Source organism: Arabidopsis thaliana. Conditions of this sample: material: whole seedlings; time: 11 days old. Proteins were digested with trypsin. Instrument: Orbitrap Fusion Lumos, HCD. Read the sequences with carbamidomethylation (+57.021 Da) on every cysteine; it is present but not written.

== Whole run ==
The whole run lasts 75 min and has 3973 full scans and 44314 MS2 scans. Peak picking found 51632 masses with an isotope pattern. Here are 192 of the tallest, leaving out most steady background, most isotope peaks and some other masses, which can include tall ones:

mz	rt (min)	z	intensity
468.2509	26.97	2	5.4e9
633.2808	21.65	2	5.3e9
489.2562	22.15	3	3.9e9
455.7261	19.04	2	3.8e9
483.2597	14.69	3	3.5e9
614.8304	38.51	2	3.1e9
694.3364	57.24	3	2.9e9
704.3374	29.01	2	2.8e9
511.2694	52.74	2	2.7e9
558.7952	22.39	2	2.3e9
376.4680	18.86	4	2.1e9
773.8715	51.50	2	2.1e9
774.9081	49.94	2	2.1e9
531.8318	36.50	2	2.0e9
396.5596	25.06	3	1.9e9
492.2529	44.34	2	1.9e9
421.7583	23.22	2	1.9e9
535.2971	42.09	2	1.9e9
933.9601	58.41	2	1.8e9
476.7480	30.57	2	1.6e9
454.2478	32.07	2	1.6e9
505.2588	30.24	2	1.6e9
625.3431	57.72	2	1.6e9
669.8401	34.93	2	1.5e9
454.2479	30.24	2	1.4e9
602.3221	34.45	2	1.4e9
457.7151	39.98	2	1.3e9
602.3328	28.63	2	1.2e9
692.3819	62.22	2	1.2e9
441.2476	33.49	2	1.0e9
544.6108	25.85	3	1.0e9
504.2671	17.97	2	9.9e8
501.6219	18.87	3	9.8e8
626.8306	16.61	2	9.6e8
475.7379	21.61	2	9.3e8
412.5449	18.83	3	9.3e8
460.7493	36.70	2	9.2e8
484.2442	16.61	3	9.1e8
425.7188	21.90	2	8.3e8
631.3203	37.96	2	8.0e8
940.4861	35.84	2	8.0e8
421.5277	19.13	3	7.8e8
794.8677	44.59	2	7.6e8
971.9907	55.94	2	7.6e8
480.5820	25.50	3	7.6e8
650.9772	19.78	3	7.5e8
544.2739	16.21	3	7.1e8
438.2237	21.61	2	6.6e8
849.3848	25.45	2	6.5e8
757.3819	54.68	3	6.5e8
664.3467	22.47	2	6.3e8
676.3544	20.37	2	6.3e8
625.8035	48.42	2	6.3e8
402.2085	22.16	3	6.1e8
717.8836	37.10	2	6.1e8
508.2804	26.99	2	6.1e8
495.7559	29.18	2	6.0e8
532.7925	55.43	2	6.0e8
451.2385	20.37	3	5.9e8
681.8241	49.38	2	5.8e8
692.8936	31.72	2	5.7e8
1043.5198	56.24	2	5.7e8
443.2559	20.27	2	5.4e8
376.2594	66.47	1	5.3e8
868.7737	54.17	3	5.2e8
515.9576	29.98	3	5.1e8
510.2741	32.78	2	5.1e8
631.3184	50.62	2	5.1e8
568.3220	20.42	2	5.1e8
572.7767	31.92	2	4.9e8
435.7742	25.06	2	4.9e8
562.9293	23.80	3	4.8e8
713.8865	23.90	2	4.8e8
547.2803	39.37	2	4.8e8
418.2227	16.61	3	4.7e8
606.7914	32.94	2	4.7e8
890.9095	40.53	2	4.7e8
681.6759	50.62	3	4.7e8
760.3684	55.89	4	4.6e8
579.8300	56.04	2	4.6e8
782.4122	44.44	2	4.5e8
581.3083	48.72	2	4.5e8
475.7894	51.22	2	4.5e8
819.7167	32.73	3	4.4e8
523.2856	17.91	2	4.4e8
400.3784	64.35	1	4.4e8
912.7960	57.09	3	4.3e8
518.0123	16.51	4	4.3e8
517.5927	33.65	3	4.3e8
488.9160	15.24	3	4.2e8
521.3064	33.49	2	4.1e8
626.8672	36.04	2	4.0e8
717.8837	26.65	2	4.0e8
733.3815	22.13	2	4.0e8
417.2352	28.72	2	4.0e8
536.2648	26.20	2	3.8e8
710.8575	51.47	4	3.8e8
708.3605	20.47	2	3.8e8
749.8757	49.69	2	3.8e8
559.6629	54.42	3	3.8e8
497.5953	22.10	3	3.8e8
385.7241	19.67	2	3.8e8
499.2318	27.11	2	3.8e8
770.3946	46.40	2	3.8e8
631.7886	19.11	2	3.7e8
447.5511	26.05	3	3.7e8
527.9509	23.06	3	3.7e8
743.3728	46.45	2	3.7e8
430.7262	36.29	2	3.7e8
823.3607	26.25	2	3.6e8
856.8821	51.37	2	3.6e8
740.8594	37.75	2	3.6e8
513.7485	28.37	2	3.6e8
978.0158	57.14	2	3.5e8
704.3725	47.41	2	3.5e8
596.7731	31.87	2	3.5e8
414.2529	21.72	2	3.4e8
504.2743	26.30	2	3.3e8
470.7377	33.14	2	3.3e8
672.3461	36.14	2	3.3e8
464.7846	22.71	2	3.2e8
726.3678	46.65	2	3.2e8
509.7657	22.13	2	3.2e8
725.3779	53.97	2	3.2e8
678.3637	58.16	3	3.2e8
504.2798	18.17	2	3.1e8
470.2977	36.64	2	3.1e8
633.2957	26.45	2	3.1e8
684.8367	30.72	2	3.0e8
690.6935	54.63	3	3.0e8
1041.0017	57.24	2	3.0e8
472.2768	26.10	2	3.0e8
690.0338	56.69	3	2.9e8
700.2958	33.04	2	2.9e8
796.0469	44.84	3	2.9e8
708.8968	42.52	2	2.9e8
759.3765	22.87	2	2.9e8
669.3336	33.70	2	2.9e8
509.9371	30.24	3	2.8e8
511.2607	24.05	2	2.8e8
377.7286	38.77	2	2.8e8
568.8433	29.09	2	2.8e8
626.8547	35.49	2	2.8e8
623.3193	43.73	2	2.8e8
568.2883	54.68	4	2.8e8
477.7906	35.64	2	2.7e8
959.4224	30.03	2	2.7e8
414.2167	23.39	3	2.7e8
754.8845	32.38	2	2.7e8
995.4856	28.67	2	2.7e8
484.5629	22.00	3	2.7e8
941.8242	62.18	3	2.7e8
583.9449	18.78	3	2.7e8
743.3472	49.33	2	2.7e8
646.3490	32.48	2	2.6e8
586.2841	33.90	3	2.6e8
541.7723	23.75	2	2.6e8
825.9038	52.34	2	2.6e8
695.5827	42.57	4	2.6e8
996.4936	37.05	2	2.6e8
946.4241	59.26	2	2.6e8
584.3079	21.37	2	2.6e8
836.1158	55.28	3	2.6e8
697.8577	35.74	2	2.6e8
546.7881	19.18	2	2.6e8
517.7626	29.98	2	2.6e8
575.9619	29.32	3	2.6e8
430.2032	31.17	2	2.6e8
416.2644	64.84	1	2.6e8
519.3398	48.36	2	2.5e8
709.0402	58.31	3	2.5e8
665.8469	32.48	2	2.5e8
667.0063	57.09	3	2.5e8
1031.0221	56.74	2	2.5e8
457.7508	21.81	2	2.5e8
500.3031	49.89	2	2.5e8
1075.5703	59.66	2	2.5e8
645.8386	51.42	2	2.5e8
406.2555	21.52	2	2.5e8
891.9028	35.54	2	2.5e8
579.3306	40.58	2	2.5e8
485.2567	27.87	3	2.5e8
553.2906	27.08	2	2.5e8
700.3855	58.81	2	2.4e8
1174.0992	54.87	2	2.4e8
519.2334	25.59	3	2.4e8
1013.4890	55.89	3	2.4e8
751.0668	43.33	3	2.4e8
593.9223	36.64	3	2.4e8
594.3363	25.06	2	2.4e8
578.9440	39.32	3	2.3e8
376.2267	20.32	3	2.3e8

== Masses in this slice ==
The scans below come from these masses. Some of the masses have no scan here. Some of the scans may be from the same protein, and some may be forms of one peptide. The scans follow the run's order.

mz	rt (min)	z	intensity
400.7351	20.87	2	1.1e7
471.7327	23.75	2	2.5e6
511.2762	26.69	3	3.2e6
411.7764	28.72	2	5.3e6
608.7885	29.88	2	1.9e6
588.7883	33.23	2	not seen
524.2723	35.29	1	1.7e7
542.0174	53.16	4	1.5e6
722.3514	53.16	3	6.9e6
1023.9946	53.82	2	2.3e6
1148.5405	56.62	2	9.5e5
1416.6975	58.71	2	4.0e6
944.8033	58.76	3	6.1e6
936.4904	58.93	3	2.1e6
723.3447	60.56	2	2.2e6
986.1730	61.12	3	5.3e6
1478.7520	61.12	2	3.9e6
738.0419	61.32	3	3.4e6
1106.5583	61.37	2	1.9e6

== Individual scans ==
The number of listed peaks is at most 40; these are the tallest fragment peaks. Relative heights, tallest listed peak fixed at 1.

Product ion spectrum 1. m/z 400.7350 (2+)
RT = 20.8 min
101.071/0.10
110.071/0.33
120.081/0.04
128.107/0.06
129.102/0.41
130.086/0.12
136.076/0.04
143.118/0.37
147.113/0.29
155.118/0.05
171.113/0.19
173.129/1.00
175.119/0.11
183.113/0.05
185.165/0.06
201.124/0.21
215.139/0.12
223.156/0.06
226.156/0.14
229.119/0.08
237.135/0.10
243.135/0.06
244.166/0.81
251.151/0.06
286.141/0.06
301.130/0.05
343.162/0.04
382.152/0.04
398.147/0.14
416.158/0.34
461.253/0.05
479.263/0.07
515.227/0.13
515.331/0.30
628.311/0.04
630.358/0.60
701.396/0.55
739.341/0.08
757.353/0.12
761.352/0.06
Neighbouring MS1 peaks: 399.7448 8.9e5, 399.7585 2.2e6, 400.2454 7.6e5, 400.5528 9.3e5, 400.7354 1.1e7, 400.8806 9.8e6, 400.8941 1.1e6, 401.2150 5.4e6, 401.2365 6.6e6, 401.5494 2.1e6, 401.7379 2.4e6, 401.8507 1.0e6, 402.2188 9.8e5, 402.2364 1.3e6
Fragment assignments: y1 175.119, y4 515.331, y5 630.358, y6 701.396, b2 171.113, b3 286.141, a2 143.118, internal-DIN 343.162
Putative peptide: VADINLR [fair]

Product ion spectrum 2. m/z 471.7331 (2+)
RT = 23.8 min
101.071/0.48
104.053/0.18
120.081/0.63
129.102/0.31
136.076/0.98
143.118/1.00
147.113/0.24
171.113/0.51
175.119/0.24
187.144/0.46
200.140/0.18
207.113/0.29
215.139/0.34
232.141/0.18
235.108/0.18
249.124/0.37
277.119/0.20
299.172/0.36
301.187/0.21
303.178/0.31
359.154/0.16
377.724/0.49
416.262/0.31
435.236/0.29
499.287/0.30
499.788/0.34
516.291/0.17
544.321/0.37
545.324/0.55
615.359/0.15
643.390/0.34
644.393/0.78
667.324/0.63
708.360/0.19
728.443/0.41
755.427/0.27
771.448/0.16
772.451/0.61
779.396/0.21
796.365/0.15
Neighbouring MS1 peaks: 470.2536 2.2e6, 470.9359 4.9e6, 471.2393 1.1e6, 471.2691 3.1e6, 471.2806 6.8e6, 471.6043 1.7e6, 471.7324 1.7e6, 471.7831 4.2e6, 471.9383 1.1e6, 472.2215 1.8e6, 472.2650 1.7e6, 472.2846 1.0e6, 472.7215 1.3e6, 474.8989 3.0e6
Fragment assignments: y1 147.113, y6 708.360, y7 779.396, b2 235.108, y1-H2O 129.102, a2 207.113, imm F 120.081, imm Y 136.076
Putative peptide: YAADVFEK [good]

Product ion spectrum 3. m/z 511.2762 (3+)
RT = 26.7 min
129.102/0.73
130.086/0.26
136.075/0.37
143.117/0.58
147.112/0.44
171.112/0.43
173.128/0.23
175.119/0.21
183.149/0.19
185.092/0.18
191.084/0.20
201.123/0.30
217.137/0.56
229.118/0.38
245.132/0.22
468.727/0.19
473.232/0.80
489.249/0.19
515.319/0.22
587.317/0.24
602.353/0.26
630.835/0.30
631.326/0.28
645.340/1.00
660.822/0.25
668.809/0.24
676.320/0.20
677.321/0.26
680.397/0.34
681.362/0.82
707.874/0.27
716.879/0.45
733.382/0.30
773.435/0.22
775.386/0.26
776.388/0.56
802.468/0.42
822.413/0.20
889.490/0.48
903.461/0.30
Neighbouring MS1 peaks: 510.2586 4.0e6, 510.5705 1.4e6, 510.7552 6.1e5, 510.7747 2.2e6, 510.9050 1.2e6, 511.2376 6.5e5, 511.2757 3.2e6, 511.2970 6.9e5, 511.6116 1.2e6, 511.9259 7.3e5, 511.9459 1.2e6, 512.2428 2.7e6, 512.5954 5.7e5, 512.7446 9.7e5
Fragment assignments: y1 175.119, y5 645.340, y6 773.435, y10^2 587.317, y11^2 630.835, y12^2 681.362, y13^2 716.879, b2 171.112, y13-H2O^2 707.874, a2 143.117
Putative peptide: VATSATDLKPIMER [firm]

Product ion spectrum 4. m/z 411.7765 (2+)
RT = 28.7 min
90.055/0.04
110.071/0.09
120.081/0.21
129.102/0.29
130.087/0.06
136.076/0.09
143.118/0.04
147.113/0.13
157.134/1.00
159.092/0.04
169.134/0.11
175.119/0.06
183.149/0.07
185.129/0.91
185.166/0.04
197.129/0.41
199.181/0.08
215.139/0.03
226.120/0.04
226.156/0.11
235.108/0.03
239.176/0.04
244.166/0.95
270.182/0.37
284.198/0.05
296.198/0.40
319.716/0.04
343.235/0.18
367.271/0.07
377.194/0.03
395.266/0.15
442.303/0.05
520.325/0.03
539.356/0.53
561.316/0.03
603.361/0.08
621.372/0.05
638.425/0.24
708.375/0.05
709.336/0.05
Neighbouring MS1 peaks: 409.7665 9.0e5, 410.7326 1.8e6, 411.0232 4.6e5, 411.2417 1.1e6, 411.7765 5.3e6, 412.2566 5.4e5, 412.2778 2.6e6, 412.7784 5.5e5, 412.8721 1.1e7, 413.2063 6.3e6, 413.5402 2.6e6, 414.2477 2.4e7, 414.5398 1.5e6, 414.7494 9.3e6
Fragment assignments: y1 147.113, y2 244.166, y3 343.235, y4 442.303, y5 539.356, y5^2 270.182, y6 638.425, y6^2 319.716, b2 185.129, b3 284.198, y1-H2O 129.102, y1-NH3 130.087, y2-H2O 226.156, a2 157.134, internal-VP-CO 169.134, internal-VP 197.129, internal-VPV 296.198, internal-VPVV 395.266
Putative peptide: AIVPVVPK [firm]

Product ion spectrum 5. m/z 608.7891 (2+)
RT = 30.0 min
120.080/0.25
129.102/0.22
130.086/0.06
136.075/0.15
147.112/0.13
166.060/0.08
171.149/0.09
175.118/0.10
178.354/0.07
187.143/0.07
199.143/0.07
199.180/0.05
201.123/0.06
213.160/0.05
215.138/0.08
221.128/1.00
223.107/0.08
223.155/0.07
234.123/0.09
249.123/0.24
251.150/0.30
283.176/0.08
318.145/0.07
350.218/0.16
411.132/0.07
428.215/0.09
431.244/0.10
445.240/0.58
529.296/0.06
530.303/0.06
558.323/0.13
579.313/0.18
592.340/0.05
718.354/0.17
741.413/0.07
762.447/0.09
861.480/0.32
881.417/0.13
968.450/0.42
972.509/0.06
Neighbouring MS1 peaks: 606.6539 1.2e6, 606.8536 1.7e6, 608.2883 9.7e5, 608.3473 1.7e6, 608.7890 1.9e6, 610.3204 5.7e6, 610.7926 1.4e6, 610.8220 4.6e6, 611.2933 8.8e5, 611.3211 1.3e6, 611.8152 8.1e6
Fragment assignments: y1 147.112, y4 445.240, y5 558.323, y6 718.354, y7 881.417, y8 968.450, b2 249.123, y1-H2O 129.102, y1-NH3 130.086, y4-NH3 428.215, b3-H2O 318.145, a2 221.128, internal-SYC 411.132, imm F 120.080, imm Y 136.075
Putative peptide: TFSYCLPNSK [firm]

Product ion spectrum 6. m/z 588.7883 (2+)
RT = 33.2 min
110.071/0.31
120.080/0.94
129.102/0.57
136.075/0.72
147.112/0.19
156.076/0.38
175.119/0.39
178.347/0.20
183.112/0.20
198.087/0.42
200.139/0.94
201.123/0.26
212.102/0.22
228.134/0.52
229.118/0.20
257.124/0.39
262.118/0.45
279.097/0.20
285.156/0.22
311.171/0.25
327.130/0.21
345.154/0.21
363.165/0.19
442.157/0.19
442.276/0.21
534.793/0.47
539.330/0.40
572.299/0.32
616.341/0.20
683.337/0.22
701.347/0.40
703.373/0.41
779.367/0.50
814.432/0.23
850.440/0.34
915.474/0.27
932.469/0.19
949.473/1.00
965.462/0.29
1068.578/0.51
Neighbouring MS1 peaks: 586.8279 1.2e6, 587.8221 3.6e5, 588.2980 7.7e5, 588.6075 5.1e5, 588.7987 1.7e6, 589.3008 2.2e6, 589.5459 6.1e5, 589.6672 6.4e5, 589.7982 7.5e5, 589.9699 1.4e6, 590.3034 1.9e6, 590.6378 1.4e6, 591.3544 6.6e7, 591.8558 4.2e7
Fragment assignments: y1 175.119, y5 616.341, y6 703.373, y7 850.440, y8 965.462, b2 212.102, b3 327.130, imm F 120.080
Putative peptide: NPDFSLNVDR [firm]

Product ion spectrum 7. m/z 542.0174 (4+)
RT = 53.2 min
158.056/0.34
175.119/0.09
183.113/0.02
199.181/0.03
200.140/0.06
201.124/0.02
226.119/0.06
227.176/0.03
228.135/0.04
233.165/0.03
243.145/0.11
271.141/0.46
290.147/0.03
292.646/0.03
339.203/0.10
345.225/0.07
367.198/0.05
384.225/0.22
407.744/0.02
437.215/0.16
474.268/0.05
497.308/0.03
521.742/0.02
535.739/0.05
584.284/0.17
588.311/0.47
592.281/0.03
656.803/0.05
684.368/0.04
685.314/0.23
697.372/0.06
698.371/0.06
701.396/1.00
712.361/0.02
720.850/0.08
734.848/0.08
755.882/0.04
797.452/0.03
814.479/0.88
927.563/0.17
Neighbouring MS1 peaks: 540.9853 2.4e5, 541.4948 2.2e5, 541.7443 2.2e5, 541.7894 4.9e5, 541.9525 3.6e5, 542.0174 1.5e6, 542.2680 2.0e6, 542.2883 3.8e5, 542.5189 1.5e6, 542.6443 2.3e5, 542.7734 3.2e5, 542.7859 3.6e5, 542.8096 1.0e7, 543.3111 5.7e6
Fragment assignments: y1 175.119, y2 290.147, y3 437.215, y4 584.284, y4^2 292.646, y5 697.372, b8^2 535.739, b9^2 592.281, b10^2 656.803, b11^2 685.314, b12^2 734.848, a2 233.165
Putative peptide: IFQHEYDHLEGVLFFDR [firm]

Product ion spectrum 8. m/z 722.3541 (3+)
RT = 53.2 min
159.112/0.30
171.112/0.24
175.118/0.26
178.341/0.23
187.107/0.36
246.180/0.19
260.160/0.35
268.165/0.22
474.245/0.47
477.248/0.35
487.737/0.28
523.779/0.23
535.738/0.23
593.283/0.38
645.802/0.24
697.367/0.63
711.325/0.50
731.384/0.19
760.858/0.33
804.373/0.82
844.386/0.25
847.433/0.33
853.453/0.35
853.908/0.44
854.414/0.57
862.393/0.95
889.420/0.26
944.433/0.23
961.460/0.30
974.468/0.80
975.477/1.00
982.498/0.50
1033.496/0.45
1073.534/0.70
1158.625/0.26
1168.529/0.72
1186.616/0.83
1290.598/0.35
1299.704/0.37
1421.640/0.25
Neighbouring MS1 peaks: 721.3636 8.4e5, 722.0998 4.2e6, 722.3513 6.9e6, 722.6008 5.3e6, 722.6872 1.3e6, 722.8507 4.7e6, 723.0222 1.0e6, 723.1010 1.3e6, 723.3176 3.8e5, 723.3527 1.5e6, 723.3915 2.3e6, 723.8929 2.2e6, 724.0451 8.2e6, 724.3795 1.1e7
Same neutral mass as scan 7, at another charge and at about the same time. Recurring here: that scan's b8^2, y1 and y5.
Fragment assignments: y1 175.118, y5 697.367, y7 853.453, y8 982.498, b8^2 535.738, y15-NH3^2 944.433
Putative peptide: IFQHEYDHLEGVLFFDR [good]

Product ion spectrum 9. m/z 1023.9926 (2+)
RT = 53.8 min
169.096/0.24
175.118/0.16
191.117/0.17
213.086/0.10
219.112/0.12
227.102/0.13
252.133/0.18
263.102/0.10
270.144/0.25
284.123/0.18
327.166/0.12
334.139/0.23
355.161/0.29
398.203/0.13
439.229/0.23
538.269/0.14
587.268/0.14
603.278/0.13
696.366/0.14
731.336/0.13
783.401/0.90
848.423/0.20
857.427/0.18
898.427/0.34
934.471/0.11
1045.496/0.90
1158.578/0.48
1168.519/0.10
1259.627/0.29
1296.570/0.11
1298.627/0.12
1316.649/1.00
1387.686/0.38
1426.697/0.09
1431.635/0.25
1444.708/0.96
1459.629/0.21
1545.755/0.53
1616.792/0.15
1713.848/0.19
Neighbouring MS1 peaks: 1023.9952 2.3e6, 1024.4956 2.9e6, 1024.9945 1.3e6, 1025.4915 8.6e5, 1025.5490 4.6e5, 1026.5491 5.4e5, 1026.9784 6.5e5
Fragment assignments: y1 175.118, y3 439.229, y6 696.366, y7 783.401, y8 898.427, y9 1045.496, y10 1158.578, y11 1259.627, y12 1316.649, y13 1387.686, y14 1444.708, y15 1545.755, y16 1616.792, y17 1713.848, y17^2 857.427, b2 219.112, b3 334.139, b6 603.278, b8 731.336, y12-H2O 1298.627, y14-H2O 1426.697, y17-H2O^2 848.423, a2 191.117, internal-PA 169.096, internal-DP 213.086, internal-PAT-H2O 252.133, internal-FD 263.102, internal-PAT 270.144, internal-DPA 284.123, internal-PATG 327.166, internal-PATGA 398.203
Putative peptide: AFDPATGAGTIFDSGTVYTR [firm]

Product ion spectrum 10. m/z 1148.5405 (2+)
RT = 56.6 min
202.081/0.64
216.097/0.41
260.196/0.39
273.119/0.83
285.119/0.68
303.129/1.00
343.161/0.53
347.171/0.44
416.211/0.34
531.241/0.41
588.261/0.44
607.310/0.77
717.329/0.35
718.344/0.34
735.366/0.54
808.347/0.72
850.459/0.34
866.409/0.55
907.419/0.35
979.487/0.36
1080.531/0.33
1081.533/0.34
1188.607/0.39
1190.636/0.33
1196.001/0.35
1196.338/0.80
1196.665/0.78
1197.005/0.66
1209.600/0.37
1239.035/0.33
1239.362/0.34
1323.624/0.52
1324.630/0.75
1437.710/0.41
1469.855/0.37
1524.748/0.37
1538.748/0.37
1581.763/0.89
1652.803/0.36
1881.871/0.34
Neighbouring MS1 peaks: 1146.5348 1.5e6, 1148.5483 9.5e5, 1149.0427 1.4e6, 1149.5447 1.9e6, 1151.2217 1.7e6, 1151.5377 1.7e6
Fragment assignments: y2 260.196, y5 607.310, y6 735.366, y7 866.409, y8 979.487, y9 1080.531, y11 1323.624, b3 303.129, b4 416.211, y6-NH3 718.344, b3-H2O 285.119, internal-AGS 216.097, internal-IND 343.161, y9 M+1 1081.533, y11 M+1 1324.630
Putative peptide: SSQINDAGSIDQTLMQSMELK [good]

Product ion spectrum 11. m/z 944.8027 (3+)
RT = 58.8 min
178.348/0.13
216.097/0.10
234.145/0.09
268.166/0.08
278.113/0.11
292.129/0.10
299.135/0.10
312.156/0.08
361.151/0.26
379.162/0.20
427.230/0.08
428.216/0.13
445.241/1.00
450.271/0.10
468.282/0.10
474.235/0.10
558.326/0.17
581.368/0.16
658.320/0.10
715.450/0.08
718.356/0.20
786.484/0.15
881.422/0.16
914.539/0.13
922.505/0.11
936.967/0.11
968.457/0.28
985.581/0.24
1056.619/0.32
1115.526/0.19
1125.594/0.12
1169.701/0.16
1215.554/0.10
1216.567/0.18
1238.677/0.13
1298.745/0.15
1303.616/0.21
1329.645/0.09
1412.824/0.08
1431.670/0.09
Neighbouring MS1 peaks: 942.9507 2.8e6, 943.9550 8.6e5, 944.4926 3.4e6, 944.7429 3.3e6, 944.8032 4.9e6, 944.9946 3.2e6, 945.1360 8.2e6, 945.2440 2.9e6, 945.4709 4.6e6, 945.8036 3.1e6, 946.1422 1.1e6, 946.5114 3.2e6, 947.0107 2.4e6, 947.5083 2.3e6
Relative to scan 5, this peptide measures about 1615.82 Da heavier. The peaks in common include scan 5's y4, y5, y6, y7 and y8.
Fragment assignments: y2 234.145, y4 445.241, y5 558.326, y6 718.356, y7 881.422, y8 968.457, y9 1115.526, y10 1216.567, y11 1303.616, y12 1431.670, b3 268.166, b5 468.282, b6 581.368, b11 1125.594, b12 1238.677, y4-H2O 427.230, y4-NH3 428.216, b5-H2O 450.271, internal-SQ 216.097, internal-YQ 292.129, internal-PNS 299.135
Putative peptide: GPLSLISQSQNLYQSTFSYCLPNSK [firm]
Probably mixed in: GGYTISDDSSGNKPDVILIGTGSELEIAAQAAEVLRK, charge 4, m/z 944.49; its peaks: b3 278.113, b4 379.162, y6 715.450, y7 786.484, y8 914.539, y9 985.581, y10 1056.619, y11 1169.701, y12 1298.745

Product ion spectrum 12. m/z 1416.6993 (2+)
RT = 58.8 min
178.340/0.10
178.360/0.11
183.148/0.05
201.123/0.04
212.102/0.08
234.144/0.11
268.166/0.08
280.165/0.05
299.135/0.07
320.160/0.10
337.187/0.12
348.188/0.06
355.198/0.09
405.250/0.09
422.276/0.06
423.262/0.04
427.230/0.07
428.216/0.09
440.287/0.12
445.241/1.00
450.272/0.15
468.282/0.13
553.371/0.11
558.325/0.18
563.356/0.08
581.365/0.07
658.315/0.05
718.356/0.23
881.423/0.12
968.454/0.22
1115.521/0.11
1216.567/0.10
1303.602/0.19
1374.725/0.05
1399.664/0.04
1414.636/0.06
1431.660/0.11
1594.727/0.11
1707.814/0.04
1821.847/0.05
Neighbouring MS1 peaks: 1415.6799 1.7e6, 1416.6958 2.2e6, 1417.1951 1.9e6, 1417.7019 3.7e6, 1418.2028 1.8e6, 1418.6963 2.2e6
Same neutral mass as scan 11, at another charge and at about the same time. Recurring here: that scan's y5, y6, y7, y8, y9, y10, y11 and y12.
Fragment assignments: y2 234.144, y3 348.188, y4 445.241, y5 558.325, y6 718.356, y7 881.423, y8 968.454, y9 1115.521, y10 1216.567, y11 1303.602, y12 1431.660, y13 1594.727, y14 1707.814, y15 1821.847, b3 268.166, b4 355.198, b5 468.282, b6 581.365, y4-H2O 427.230, y4-NH3 428.216, y12-NH3 1414.636, b4-H2O 337.187, b5-H2O 450.272, b6-H2O 563.356, a5 440.287, a6 553.371, internal-LS 201.123, internal-PN 212.102, internal-PNS 299.135
Putative peptide: GPLSLISQSQNLYQSTFSYCLPNSK [firm]

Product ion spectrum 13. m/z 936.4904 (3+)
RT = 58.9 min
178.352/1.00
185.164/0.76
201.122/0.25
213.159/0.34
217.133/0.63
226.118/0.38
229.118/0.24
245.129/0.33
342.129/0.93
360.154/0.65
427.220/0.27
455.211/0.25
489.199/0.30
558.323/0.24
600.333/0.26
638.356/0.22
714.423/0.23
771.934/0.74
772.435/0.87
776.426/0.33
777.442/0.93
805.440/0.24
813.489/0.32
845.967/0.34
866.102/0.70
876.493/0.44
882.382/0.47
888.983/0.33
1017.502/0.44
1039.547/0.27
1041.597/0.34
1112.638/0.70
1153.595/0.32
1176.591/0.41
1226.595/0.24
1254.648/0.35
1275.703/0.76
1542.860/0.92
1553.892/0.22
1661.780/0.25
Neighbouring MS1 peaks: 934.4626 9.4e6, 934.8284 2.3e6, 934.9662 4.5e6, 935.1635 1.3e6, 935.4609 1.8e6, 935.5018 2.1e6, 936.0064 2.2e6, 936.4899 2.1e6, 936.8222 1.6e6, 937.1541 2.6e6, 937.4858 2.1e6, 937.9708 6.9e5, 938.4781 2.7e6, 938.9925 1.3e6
Fragment assignments: y5 558.323, y6 714.423, y7 813.489, y9 1041.597, y10 1112.638, y11 1275.703, y11^2 638.356, y14 1542.860, y14^2 771.934, y16^2 888.983, b2 213.159, a2 185.164, internal-PFD 360.154, internal-PFDE 489.199, y14^2 M+1 772.435
Putative peptide: LVPFDEGCLSFPGIYAEVVRPQSVK [good]

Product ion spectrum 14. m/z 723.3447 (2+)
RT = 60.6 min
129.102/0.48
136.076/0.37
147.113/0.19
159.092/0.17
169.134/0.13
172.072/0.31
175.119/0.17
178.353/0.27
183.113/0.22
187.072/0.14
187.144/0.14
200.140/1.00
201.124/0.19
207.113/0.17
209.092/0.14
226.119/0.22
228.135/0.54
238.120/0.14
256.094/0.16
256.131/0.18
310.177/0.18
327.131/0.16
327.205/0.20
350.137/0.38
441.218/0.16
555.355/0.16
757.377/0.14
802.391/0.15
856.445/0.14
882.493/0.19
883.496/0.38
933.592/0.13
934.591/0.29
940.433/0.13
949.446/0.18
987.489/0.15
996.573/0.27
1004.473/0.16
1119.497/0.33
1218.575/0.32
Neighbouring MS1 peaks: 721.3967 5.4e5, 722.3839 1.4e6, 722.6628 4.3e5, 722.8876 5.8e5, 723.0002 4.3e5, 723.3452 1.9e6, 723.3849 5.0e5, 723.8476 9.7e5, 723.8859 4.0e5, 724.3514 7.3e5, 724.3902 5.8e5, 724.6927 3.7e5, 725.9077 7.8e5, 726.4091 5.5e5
Fragment assignments: y1 147.113, y2 310.177, y3 441.218, y6 802.391, y8 1004.473, y9 1119.497, y10 1218.575, b2 228.135, b3 327.205, y1-H2O 129.102, a2 200.140, imm Y 136.076
Putative peptide: NLVDAMFDVMYK [firm]

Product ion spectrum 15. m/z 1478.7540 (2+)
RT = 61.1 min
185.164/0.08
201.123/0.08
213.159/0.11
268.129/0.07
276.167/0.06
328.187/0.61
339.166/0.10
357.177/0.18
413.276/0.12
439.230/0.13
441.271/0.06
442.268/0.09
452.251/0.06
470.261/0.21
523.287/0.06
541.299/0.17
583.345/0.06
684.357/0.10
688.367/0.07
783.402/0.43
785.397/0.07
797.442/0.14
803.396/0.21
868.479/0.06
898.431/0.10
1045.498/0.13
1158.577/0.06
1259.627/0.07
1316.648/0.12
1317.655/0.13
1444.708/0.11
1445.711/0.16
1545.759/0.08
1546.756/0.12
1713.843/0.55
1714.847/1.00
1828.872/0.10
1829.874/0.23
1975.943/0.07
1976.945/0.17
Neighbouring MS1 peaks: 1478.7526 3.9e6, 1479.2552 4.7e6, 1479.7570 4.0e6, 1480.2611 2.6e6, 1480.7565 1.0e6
Relative to scan 9, this peptide measures about 909.52 Da heavier. Recurring here: that scan's y8, y9, y10, y11, y12, y14, y15 and y17.
Fragment assignments: y2 276.167, y3 439.230, y7 783.402, y8 898.431, y9 1045.498, y10 1158.577, y11 1259.627, y12 1316.648, y14 1444.708, y15 1545.759, y17 1713.843, y18 1828.872, y19 1975.943, b2 213.159, b3 328.187, b4 441.271, b8 797.442, a2 185.164, a4 413.276, internal-TV 201.123, internal-PTSA 357.177, internal-PTSAL 470.261, internal-PTSALA 541.299, y12 M+1 1317.655, y14 M+1 1445.711, y15 M+1 1546.756, y17 M+1 1714.847
Putative peptide: IVDIPTSALAFDPATGAGTIFDSGTVYTR [firm]

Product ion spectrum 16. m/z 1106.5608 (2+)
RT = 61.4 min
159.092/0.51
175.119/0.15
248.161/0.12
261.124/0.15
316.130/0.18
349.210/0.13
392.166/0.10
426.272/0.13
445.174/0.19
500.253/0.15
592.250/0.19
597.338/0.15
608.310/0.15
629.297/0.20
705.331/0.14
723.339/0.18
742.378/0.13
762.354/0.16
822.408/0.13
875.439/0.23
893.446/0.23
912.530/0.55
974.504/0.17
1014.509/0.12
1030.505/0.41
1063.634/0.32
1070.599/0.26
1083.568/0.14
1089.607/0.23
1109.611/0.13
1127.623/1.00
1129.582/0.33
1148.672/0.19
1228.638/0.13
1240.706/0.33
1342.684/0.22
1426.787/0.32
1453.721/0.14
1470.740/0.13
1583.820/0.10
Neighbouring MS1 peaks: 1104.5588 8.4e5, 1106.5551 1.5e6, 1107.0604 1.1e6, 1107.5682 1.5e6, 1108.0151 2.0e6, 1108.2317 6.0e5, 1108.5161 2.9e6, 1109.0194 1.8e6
Fragment assignments: y2 248.161, y3 349.210, y5 608.310, y6 723.339, y7 822.408, y8 893.446, y9 1030.505, y10 1129.582, y11 1228.638, y12 1342.684, y13 1470.740, y14 1583.820, y17^2 1014.509, b4 500.253, b5 629.297, b6 742.378, y6-H2O 705.331, y8-H2O 875.439, y13-NH3 1453.721, internal-WE 316.130, internal-WEE 445.174, imm W 159.092
Putative peptide: AIWEELQNVVHAVDQMTTK [firm]

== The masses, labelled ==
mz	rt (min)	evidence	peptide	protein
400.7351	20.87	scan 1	VADINLR (uncertain)	-
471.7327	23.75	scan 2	YAADVFEK	MSD2
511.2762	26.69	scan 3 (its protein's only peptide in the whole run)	VATSATDLKPIMER	MAM3 (rests on one peptide)
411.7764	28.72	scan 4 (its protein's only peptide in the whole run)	AIVPVVPK	REM1.4 (rests on one peptide)
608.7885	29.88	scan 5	TFSYCLPNSK	Peptidase A1 domain-containing protein (A0A384KZH7)
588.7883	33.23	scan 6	NPDFSLNVDR	HISN6A
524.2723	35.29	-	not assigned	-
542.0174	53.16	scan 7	IFQHEYDHLEGVLFFDR	PDF1B
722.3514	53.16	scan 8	IFQHEYDHLEGVLFFDR	PDF1B
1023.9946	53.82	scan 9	AFDPATGAGTIFDSGTVYTR	Peptidase A1 domain-containing protein (A0A384KZH7)
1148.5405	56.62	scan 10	SSQINDAGSIDQTLMQSMELK	BOLA4
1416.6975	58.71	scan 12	GPLSLISQSQNLYQSTFSYCLPNSK	Peptidase A1 domain-containing protein (A0A384KZH7)
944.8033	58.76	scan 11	GPLSLISQSQNLYQSTFSYCLPNSK	Peptidase A1 domain-containing protein (A0A384KZH7)
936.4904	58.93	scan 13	LVPFDEGCLSFPGIYAEVVRPQSVK	PDF1B
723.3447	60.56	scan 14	NLVDAMFDVMYK	PDF1B
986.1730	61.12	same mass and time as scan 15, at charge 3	IVDIPTSALAFDPATGAGTIFDSGTVYTR	Peptidase A1 domain-containing protein (A0A384KZH7)
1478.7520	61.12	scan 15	IVDIPTSALAFDPATGAGTIFDSGTVYTR	Peptidase A1 domain-containing protein (A0A384KZH7)
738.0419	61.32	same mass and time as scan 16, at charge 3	AIWEELQNVVHAVDQMTTK	BOLA4
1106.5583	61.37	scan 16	AIWEELQNVVHAVDQMTTK	BOLA4

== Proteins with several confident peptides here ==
- Scans 5, 9, 11, 12 and 15: 4 peptides of Peptidase A1 domain-containing protein (At3g54400, A0A384KZH7). These scans cover residues 214-238 and 285-313 of its 425 residues.
- Scans 7, 8, 13 and 14: 3 peptides of Peptide deformylase 1B, chloroplastic/mitochondrial (PDF1B, Q9FUZ2). These scans cover residues 107-118, 164-188 and 210-226 of its 273 residues.
- Scans 10 and 16: 2 peptides of Protein BOLA4, chloroplastic/mitochondrial (BOLA4, Q9LF68). These scans cover residues 88-108 and 154-172 of its 177 residues.